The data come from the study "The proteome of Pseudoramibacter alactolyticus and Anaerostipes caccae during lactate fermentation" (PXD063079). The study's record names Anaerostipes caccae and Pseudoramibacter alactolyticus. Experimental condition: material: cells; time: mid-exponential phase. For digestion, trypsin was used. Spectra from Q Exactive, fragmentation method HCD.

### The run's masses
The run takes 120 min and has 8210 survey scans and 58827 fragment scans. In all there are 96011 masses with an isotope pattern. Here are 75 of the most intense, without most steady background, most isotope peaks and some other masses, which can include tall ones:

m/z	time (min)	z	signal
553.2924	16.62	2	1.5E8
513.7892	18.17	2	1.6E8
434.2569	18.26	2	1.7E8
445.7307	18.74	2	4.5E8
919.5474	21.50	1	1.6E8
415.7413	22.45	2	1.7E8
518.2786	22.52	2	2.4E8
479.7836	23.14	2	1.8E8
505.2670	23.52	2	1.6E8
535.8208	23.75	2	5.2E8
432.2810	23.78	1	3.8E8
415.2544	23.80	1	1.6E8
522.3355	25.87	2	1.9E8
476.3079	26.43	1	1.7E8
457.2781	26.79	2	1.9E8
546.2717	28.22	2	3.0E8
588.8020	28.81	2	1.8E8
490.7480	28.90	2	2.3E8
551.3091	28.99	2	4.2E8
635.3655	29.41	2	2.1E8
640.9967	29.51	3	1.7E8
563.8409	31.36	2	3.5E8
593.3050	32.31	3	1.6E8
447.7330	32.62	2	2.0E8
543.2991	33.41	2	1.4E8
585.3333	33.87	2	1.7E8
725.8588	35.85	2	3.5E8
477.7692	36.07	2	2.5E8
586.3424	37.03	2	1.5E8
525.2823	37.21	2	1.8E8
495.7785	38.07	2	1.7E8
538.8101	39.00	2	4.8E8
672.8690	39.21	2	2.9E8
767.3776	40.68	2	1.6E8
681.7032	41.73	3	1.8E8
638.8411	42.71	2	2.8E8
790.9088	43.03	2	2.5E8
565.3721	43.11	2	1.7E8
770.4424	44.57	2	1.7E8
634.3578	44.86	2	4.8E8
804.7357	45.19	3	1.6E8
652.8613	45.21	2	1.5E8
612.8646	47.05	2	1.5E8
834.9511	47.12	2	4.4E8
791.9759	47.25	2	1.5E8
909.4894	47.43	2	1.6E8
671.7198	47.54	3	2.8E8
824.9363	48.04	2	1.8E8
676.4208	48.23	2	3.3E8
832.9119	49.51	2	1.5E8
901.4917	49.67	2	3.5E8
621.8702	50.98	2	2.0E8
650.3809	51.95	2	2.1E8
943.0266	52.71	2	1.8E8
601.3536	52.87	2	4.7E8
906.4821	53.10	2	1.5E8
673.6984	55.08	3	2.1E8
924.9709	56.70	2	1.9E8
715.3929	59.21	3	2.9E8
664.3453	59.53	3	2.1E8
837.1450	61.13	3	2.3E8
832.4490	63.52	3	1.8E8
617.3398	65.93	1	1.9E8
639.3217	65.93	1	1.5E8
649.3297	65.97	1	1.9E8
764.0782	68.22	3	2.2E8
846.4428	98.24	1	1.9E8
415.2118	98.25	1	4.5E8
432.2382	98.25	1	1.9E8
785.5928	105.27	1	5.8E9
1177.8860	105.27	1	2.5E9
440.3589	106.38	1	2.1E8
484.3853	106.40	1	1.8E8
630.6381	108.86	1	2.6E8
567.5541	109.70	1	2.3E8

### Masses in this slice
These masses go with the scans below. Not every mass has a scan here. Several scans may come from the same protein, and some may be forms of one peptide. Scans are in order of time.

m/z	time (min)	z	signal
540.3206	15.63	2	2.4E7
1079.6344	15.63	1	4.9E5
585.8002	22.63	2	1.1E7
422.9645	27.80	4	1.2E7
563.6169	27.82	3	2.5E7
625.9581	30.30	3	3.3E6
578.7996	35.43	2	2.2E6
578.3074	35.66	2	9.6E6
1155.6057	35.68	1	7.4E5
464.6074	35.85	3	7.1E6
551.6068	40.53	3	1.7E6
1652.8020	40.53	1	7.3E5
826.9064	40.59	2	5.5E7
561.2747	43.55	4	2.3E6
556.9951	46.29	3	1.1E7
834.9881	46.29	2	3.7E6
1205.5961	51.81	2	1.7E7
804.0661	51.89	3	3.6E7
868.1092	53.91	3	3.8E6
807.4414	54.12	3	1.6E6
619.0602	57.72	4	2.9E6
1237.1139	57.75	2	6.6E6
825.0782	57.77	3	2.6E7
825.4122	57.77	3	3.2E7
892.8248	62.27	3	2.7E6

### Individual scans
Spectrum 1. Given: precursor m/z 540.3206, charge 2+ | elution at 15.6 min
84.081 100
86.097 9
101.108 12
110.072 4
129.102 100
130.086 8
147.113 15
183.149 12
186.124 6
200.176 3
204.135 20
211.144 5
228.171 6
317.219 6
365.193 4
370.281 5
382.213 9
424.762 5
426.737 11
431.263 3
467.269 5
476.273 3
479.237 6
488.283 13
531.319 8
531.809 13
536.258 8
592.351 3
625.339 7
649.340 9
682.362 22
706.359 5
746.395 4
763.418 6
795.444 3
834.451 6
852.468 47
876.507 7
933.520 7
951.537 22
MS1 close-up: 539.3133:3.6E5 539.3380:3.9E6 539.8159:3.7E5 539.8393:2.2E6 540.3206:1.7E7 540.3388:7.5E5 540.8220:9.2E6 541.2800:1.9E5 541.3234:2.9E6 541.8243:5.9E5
Peak identities: immonium K-NH3 at 84.081, y1-H2O at 129.102, y9 at 852.468, y10 at 951.537, y7 at 682.362, y2 at 204.135, y1 at 147.113, y5 at 488.283, parent-NH3++ at 531.809, a1 at 101.108, y9++ at 426.737, immonium L/I at 86.097, b8++ at 382.213, y1-NH3 at 130.086, parent-H2O++ at 531.319, b9 at 876.507, y6 at 625.339, b10 at 933.520, b8 at 763.418, y3 at 317.219, b2 at 228.171, y2-H2O at 186.124, b2-NH3 at 211.144, b10++ at 467.269, int GLGH at 365.193, b8-NH3 at 746.395, immonium H at 110.072, a2 at 200.176, b6 at 592.351, y10++ at 476.273, y8 at 795.444, y4 at 431.263
Ranked matches:
* KVGLGHGNLGK 0.99

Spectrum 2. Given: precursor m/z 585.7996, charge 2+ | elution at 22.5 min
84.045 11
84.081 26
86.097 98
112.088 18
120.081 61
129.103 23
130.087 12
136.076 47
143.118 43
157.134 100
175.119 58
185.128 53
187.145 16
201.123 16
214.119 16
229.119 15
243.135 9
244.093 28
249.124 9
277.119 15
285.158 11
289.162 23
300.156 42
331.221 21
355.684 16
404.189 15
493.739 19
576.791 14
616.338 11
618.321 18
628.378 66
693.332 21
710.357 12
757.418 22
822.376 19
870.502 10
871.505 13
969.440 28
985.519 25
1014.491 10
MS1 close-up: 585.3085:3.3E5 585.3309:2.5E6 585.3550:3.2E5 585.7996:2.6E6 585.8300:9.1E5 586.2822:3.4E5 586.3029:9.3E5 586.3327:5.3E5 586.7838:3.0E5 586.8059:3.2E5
Peak identities: a2 at 157.134, immonium L/I at 86.097, immonium F at 120.081, y1 at 175.119, b2 at 185.128, immonium Y at 136.076, y7-NH3 at 969.440, b6-H2O at 693.332, y2 at 331.221, b7-H2O at 822.376, y7++ at 493.739, immonium R-NH3 at 112.088, y5++ at 355.684, int FE at 277.119, parent-H2O++ at 576.791, y5 at 710.357, immonium E-H2O at 84.045, int FE-CO at 249.124
Ranked matches:
* ALFESYERR 0.95
Probable second peptide in the scan: ALDLEPVREK, charge 2, m/z 585.33; its peaks: b3 at 300.156, y5 at 628.378, y6 at 757.418, y7 at 870.502

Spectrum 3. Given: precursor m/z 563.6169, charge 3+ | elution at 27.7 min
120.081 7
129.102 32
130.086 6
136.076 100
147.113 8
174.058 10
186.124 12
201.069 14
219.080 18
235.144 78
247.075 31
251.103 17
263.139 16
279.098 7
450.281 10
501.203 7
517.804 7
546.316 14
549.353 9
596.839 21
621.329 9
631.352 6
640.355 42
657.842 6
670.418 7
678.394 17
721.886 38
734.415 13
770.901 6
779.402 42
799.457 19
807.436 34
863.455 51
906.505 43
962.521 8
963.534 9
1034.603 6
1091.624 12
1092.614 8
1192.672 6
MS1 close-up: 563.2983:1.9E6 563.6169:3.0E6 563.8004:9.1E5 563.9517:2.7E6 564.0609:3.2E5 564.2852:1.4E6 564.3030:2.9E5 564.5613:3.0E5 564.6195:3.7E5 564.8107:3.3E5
Peak identities: immonium Y at 136.076, y7 at 906.505, y11++ at 640.355, y13++ at 779.402, y12++ at 721.886, y6 at 807.436, y1-H2O at 129.102, b2 at 247.075, y10++ at 596.839, a2 at 219.080, int YS at 251.103, y5 at 678.394, y9++ at 546.316, y9 at 1091.624, int GK at 186.124, y3 at 450.281, y4 at 549.353, y1 at 147.113, int DY at 279.098, y8++ at 517.804, immonium F at 120.081, y1-NH3 at 130.086, y10 at 1192.672, y8 at 1034.603, y11-H2O++ at 631.352
Ranked matches:
* MDYSTGKVEEVFRK 0.99

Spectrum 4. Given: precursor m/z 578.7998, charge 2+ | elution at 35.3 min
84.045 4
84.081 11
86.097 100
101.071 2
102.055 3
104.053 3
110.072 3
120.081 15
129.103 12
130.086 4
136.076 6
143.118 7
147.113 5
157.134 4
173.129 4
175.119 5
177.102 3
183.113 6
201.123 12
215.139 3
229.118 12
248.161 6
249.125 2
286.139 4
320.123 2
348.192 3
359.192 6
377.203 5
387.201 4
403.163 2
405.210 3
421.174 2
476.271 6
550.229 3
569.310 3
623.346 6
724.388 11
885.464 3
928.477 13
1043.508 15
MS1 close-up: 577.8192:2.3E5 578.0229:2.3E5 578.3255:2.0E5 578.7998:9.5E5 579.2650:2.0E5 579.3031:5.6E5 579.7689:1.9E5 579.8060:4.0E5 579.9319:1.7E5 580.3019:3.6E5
Peak identities: immonium L/I at 86.097, immonium F at 120.081, y9 at 1043.508, y8 at 928.477, a2 at 201.123, b2 at 229.118, y1-H2O at 129.103, y6 at 724.388, immonium K-NH3 at 84.081, y2 at 248.161, y5 at 623.346, y3-H2O at 359.192, y4 at 476.271, y3 at 377.203, y1 at 147.113, b3 at 286.139, y1-NH3 at 130.086, immonium E-H2O at 84.045, immonium E at 102.055, int TFV at 348.192, int FT at 249.125, int N(deam)GFT at 421.174, int N(deam)GF at 320.123
Ranked matches:
* IN(deam)GFTFVETK 0.99

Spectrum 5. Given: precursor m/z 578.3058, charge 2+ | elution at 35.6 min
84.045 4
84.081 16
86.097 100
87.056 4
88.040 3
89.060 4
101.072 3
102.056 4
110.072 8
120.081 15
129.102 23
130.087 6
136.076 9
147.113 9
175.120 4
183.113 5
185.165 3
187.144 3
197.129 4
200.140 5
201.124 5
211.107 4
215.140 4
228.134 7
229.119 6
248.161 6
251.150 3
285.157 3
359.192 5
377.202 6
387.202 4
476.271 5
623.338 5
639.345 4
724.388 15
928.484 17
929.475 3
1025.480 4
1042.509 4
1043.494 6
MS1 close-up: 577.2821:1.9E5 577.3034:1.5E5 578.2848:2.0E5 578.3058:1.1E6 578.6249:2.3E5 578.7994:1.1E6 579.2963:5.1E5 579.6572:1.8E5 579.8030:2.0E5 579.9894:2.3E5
Relative to scan 4, this peptide measures about 0.99 Da lighter. Recurring here: scan 4's y1, y2, y3, y4, y5, y6 and y8. Shifted by that mass: that scan's b2 to 228.134, b3 to 285.157, y9 to 1042.509.
Peak identities: immonium L/I at 86.097, y1-H2O at 129.102, y8 at 928.484, immonium K-NH3 at 84.081, y6 at 724.388, immonium F at 120.081, y1 at 147.113, b2 at 228.134, int VE at 229.119, y3 at 377.202, y1-NH3 at 130.087, y2 at 248.161, int VE-CO at 201.124, y3-H2O at 359.192, y5 at 623.338, y4 at 476.271, a2 at 200.140, immonium E-H2O at 84.045, immonium N at 87.056, y9-NH3 at 1025.480, y9 at 1042.509, immonium E at 102.056, b2-NH3 at 211.107, b3 at 285.157
Ranked matches:
* INGFTFVETK 0.99

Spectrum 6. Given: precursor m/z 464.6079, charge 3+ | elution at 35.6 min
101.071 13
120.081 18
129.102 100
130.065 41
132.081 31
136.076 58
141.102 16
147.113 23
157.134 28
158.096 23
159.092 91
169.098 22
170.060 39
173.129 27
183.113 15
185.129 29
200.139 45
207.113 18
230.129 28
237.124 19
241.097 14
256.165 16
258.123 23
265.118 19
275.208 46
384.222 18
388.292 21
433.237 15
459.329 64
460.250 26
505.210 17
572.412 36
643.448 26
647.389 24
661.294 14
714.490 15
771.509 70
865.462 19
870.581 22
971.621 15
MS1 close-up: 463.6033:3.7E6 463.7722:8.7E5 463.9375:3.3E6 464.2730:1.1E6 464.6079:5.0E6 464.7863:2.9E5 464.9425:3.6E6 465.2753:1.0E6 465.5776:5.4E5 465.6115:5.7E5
Peak identities: y1-H2O at 129.102, immonium W at 159.092, y8 at 771.509, y4 at 459.329, immonium Y at 136.076, y2 at 275.208, y5 at 572.412, int AI at 185.129, a2 at 230.129, int AI-CO at 157.134, y6 at 643.448, b2 at 258.123, y1 at 147.113, y9 at 870.581, y3 at 388.292, int YT-CO at 237.124, int YT at 265.118, int AAI at 256.165, y7 at 714.490, y10 at 971.621
Ranked matches:
* WAYTVGAAIAIKK 0.99

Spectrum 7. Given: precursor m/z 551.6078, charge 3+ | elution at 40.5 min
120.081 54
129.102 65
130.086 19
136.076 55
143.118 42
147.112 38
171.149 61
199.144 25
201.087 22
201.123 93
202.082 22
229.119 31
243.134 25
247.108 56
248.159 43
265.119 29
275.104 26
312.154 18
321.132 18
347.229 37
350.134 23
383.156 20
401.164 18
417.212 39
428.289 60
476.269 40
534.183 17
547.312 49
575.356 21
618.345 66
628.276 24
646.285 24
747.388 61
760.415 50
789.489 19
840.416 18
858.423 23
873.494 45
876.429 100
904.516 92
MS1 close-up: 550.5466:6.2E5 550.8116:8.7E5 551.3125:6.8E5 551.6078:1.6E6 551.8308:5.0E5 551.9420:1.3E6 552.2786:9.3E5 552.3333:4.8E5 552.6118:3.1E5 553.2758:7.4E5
Peak identities: y8 at 876.429, y6 at 618.345, y1-H2O at 129.102, y7 at 747.388, immonium Y at 136.076, y5 at 547.312, y2 at 248.159, y4 at 476.269, y1 at 147.112, y3 at 347.229, a2 at 265.119, b2-H2O at 275.104, b6-H2O at 646.285, y8-H2O at 858.423, b3 at 350.134, y1-NH3 at 130.086, int EEAA at 401.164
Ranked matches:
* EYGINSIEEAAEVTK 0.99

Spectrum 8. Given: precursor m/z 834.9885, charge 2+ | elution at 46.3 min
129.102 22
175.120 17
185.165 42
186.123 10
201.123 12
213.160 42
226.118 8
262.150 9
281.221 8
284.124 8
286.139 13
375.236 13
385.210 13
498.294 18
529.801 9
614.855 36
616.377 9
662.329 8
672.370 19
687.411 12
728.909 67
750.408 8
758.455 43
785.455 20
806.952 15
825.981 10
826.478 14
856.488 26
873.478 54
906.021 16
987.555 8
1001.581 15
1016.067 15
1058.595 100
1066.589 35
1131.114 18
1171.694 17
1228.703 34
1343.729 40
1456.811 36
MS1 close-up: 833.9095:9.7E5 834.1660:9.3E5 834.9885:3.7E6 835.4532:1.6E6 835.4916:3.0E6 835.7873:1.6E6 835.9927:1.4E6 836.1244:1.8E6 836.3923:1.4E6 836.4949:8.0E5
Peak identities: y10 at 1058.595, y14++ at 728.909, y8 at 873.478, y7 at 758.455, b2 at 213.160, a2 at 185.165, y13 at 1343.729, y14 at 1456.811, y12++ at 614.855, y12 at 1228.703, y15++ at 785.455, y13++ at 672.370, b5 at 498.294, y1 at 175.120, y11 at 1171.694, y9 at 1001.581, parent-NH3++ at 826.478, y3 at 375.236, int LN(deam)G at 286.139, y6 at 687.411, int IS at 201.123, int GK at 186.123, parent-H2O++ at 825.981, y10++ at 529.801, y2 at 262.150, y5 at 616.377
Ranked matches:
* VILN(deam)GLGKDAAQIISR 0.99

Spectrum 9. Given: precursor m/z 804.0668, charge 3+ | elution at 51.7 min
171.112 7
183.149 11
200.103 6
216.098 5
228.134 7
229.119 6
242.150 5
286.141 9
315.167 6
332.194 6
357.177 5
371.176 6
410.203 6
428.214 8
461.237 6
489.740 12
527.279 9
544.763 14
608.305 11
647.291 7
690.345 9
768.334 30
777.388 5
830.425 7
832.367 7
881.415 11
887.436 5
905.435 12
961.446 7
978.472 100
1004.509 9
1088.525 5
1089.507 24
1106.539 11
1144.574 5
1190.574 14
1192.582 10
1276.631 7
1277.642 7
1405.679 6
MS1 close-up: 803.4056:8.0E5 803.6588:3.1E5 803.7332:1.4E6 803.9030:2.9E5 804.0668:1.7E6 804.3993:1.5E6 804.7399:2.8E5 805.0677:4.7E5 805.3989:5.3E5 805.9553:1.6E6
Peak identities: y8 at 978.472, y6 at 768.334, y9-NH3 at 1089.507, b12 at 1190.574, y9-H2O++ at 544.763, y8++ at 489.740, b9 at 905.435, y9 at 1106.539, y7 at 881.415, y5 at 608.305, b10 at 1004.509, b6 at 527.279, int GLD at 286.141, b7 at 690.345, b5 at 428.214, y11 isotope at 1277.642, y8-NH3 at 961.446, int QV at 228.134, y11 at 1276.631, int GL at 171.112, int PIC(cam)FE at 647.291, int PIC(cam) at 371.176, y3 at 332.194, y4 at 461.237, int LD at 229.119, y3-NH3 at 315.167, b5-H2O at 410.203, y12 at 1405.679, b3 at 200.103, b9-H2O at 887.436, int IQ at 242.150, int SQ at 216.098, int QVE at 357.177, b8 at 777.388, y9-H2O at 1088.525
Ranked matches:
* AAGLDVYSQVEGIQPIC(cam)FENAK picked at isotope +1 0.99

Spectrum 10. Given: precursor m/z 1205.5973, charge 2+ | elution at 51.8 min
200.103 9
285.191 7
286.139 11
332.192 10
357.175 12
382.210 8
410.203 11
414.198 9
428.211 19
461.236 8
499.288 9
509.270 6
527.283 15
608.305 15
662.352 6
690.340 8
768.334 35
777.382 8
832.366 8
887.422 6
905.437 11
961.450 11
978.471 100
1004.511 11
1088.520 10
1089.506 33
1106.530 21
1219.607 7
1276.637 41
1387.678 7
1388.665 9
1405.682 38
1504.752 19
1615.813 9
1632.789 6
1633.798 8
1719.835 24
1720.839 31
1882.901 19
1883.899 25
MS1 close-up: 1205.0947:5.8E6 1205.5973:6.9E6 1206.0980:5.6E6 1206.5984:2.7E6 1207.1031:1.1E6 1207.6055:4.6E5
Peak identities: y8 at 978.471, y11 at 1276.637, y12 at 1405.682, y6 at 768.334, y9-NH3 at 1089.506, y15 isotope at 1720.839, y16 isotope at 1883.899, y15 at 1719.835, y9 at 1106.530, y13 at 1504.752, b5 at 428.211, y16 at 1882.901, b6 at 527.283, y5 at 608.305, int QVE at 357.175, int GLD at 286.139, b10 at 1004.511, b5-H2O at 410.203, y8-NH3 at 961.450, b9 at 905.437, y9-H2O at 1088.520, y3 at 332.192, a6 at 499.288, y12-NH3 at 1388.665, b3 at 200.103, int QVEG at 414.198, b8 at 777.382, b7 at 690.340, y14 isotope at 1633.798, y4 at 461.236, y12-H2O at 1387.678, y10 at 1219.607, b9-H2O at 887.422, b6-H2O at 509.270, y14 at 1632.789, a7 at 662.352
Ranked matches:
* AAGLDVYSQVEGIQPIC(cam)FENAK picked at isotope +1 0.99

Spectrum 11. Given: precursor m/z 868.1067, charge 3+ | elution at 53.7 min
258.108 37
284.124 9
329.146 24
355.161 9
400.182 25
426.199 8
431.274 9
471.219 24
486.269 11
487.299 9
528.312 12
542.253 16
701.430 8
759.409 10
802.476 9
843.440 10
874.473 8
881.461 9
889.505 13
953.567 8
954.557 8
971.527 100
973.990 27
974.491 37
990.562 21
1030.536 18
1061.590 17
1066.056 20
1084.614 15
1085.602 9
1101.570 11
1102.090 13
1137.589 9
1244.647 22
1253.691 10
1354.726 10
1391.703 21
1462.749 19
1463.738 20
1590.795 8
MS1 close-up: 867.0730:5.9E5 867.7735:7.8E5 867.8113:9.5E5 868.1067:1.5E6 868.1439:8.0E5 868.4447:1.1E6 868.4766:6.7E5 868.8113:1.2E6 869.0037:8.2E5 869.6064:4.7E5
Peak identities: y9 at 971.527, b3 at 258.108, y18++ isotope at 974.491, y18++ at 973.990, b5 at 400.182, b4 at 329.146, b6 at 471.219, y11 at 1244.647, y12 at 1391.703, y20++ at 1066.056, y13 at 1462.749, y19++ at 1030.536, b7 at 542.253, y10 at 1084.614, y21++ at 1101.570, y9++ at 486.269, y15-H2O++ at 843.440, y3 at 431.274, y14 at 1590.795, y8 at 874.473
Ranked matches:
* AADAAAAIGEGLQAFC(cam)IPGSVAEQRK picked at isotope +1 0.99

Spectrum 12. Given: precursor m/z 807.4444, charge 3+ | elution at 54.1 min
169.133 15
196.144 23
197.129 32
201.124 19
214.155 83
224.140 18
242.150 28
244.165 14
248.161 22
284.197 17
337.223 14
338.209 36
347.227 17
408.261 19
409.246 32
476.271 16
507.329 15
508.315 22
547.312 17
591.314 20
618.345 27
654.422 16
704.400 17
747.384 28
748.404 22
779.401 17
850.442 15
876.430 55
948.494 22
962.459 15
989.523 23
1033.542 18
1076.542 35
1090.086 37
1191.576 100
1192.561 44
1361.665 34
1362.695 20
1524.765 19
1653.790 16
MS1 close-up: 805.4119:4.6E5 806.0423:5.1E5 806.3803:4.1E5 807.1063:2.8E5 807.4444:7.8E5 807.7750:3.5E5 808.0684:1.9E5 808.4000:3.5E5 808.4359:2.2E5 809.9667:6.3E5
Peak identities: y11 at 1191.576, a2 at 214.155, y8 at 876.430, b3-NH3 at 338.209, y10 at 1076.542, y13 at 1361.665, b4-NH3 at 409.246, b2 at 242.150, y7 at 747.384, y6 at 618.345, y9 at 989.523, b5-NH3 at 508.315, y2 at 248.161, int SI at 201.124, b4-H2O at 408.261, y14 at 1524.765, b2-H2O at 224.140, y5 at 547.312, int LAV at 284.197, y3 at 347.227, y15 at 1653.790, y4 at 476.271, b5-H2O at 507.329, b3-H2O at 337.223
Ranked matches:
* QILAVLKEYGIN(deam)SIEEAAEVTK picked at isotope +1 0.90

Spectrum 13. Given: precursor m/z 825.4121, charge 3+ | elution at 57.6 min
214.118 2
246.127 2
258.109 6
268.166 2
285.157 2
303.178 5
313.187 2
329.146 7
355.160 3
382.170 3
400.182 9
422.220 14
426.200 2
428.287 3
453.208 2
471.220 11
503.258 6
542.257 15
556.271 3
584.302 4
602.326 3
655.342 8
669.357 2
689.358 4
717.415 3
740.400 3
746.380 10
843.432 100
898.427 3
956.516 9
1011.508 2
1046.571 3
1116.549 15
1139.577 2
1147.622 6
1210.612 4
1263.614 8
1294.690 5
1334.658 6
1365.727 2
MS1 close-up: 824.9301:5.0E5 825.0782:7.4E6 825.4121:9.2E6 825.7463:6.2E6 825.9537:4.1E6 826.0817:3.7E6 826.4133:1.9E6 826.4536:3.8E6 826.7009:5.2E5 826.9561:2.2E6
Peak identities: y8 at 843.432, y10 at 1116.549, b7 at 542.257, y8++ at 422.220, b6 at 471.220, y7 at 746.380, b5 at 400.182, y9 at 956.516, b8 at 655.342, y11 at 1263.614, b4 at 329.146, y12 at 1334.658, y4 at 503.258, b3 at 258.109, y2 at 303.178, b14 at 1210.612, y6 at 689.358, b11 at 898.427, y5 at 602.326, b5-H2O at 382.170, b12 at 1011.508, b6-H2O at 453.208, int AAAA at 285.157, b13 at 1139.577, int AAA at 214.118, int IPG at 268.166, int LQA at 313.187
Ranked matches:
* AADAAAAIGEGLQAFC(cam)IPGSVAEQR picked at isotope +1 0.99

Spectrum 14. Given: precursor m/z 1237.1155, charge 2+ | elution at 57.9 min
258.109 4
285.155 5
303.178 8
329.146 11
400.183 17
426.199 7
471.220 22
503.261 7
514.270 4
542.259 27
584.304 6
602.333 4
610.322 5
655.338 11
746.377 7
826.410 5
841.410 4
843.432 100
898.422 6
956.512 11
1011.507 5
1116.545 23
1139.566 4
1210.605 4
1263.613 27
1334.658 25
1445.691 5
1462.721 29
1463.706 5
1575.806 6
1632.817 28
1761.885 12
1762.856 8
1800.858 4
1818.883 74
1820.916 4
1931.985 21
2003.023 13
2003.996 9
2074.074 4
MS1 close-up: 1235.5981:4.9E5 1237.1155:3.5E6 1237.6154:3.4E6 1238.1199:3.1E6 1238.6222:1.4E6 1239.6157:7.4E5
Peak identities: y8 at 843.432, y17 at 1818.883, y13 at 1462.721, y15 at 1632.817, b7 at 542.259, y11 at 1263.613, y12 at 1334.658, y10 at 1116.545, b6 at 471.220, y18 at 1931.985, b5 at 400.183, y19 at 2003.023, y16 at 1761.885, b8 at 655.338, b4 at 329.146, y9 at 956.512, y2 at 303.178, y7 at 746.377, y4 at 503.261, y5-H2O at 584.304, b11 at 898.422, y14 at 1575.806, int AAAA at 285.155, y13-NH3 at 1445.691, y8-NH3 at 826.410, b12 at 1011.507, y5 at 602.333, y17-H2O at 1800.858, y20 at 2074.074, b10 at 841.410, b13 at 1139.566, b3 at 258.109, b14 at 1210.605
Ranked matches:
* AADAAAAIGEGLQAFC(cam)IPGSVAEQR 0.99

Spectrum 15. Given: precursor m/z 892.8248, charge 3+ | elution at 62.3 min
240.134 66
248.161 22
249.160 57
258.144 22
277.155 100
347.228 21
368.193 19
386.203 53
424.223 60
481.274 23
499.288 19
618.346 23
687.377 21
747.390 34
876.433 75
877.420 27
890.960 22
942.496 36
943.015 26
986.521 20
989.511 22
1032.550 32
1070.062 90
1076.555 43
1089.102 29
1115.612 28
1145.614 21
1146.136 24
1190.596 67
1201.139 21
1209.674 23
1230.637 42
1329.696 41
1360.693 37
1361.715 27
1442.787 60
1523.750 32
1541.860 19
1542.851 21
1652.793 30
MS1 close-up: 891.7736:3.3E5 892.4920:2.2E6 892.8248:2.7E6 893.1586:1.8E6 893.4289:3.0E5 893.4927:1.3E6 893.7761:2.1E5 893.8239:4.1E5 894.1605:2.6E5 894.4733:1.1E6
Peak identities: y8 at 876.433, y11 at 1190.596, b2-H2O at 240.134, b3 at 386.203, y10 at 1076.555, y13 at 1360.693, y7 at 747.390, y19++ at 1032.550, y14 at 1523.750, y15 at 1652.793, y20++ at 1089.102, y22++ at 1209.674, b4-H2O at 481.274, y6 at 618.346, y9 at 989.511, b2 at 258.144, y2 at 248.161, y16++ at 890.960, y22-NH3++ at 1201.139, y21++ at 1145.614, y3 at 347.228, b4 at 499.288, b3-H2O at 368.193
Ranked matches:
* EKQILAVLKEYGINSIEEAAEVTK picked at isotope +1 0.99

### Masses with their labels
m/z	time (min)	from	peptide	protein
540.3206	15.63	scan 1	KVGLGHGNLGK	GGGtGRT protein (B0MCT1)
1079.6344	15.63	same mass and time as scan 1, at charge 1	KVGLGHGNLGK	GGGtGRT protein (B0MCT1)
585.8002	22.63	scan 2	ALFESYERR	GGGtGRT protein (B0MCT1)
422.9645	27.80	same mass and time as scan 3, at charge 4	MDYSTGKVEEVFRK	GGGtGRT protein (B0MCT1)
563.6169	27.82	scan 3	MDYSTGKVEEVFRK	GGGtGRT protein (B0MCT1)
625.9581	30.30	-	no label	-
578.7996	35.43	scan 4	IN(deam)GFTFVETK	GGGtGRT protein (B0MCT1)
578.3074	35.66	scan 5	INGFTFVETK	GGGtGRT protein (B0MCT1)
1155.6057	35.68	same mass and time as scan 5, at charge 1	INGFTFVETK	GGGtGRT protein (B0MCT1)
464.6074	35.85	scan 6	WAYTVGAAIAIKK	GGGtGRT protein (B0MCT1)
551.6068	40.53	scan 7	EYGINSIEEAAEVTK	GGGtGRT protein (B0MCT1)
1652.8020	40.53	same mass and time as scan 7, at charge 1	EYGINSIEEAAEVTK	GGGtGRT protein (B0MCT1)
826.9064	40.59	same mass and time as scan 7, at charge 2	EYGINSIEEAAEVTK	GGGtGRT protein (B0MCT1)
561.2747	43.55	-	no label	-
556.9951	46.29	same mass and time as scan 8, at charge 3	VILN(deam)GLGKDAAQIISR	GGGtGRT protein (B0MCT1)
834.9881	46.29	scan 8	VILN(deam)GLGKDAAQIISR	GGGtGRT protein (B0MCT1)
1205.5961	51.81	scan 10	AAGLDVYSQVEGIQPIC(cam)FENAK picked at isotope +1	GGGtGRT protein (B0MCT1)
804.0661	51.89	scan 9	AAGLDVYSQVEGIQPIC(cam)FENAK picked at isotope +1	GGGtGRT protein (B0MCT1)
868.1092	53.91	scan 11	AADAAAAIGEGLQAFC(cam)IPGSVAEQRK picked at isotope +1	GGGtGRT protein (B0MCT1)
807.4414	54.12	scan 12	QILAVLKEYGIN(deam)SIEEAAEVTK picked at isotope +1	GGGtGRT protein (B0MCT1)
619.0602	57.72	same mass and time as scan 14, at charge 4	AADAAAAIGEGLQAFC(cam)IPGSVAEQR	GGGtGRT protein (B0MCT1)
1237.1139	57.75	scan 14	AADAAAAIGEGLQAFC(cam)IPGSVAEQR	GGGtGRT protein (B0MCT1)
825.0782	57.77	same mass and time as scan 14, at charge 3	AADAAAAIGEGLQAFC(cam)IPGSVAEQR	GGGtGRT protein (B0MCT1)
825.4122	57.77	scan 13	AADAAAAIGEGLQAFC(cam)IPGSVAEQR picked at isotope +1	GGGtGRT protein (B0MCT1)
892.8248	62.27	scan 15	EKQILAVLKEYGINSIEEAAEVTK picked at isotope +1	GGGtGRT protein (B0MCT1)

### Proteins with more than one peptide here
- Scans 1, 2, 3, 4, 5, 6, 7, 8, 9, 10, 11, 12, 13, 14 and 15: 12 peptides of GGGtGRT protein (ANACAC_01373, B0MCT1, Anaerostipes caccae). These scans cover residues 2-69, 74-109 and 151-190 of its 336 residues.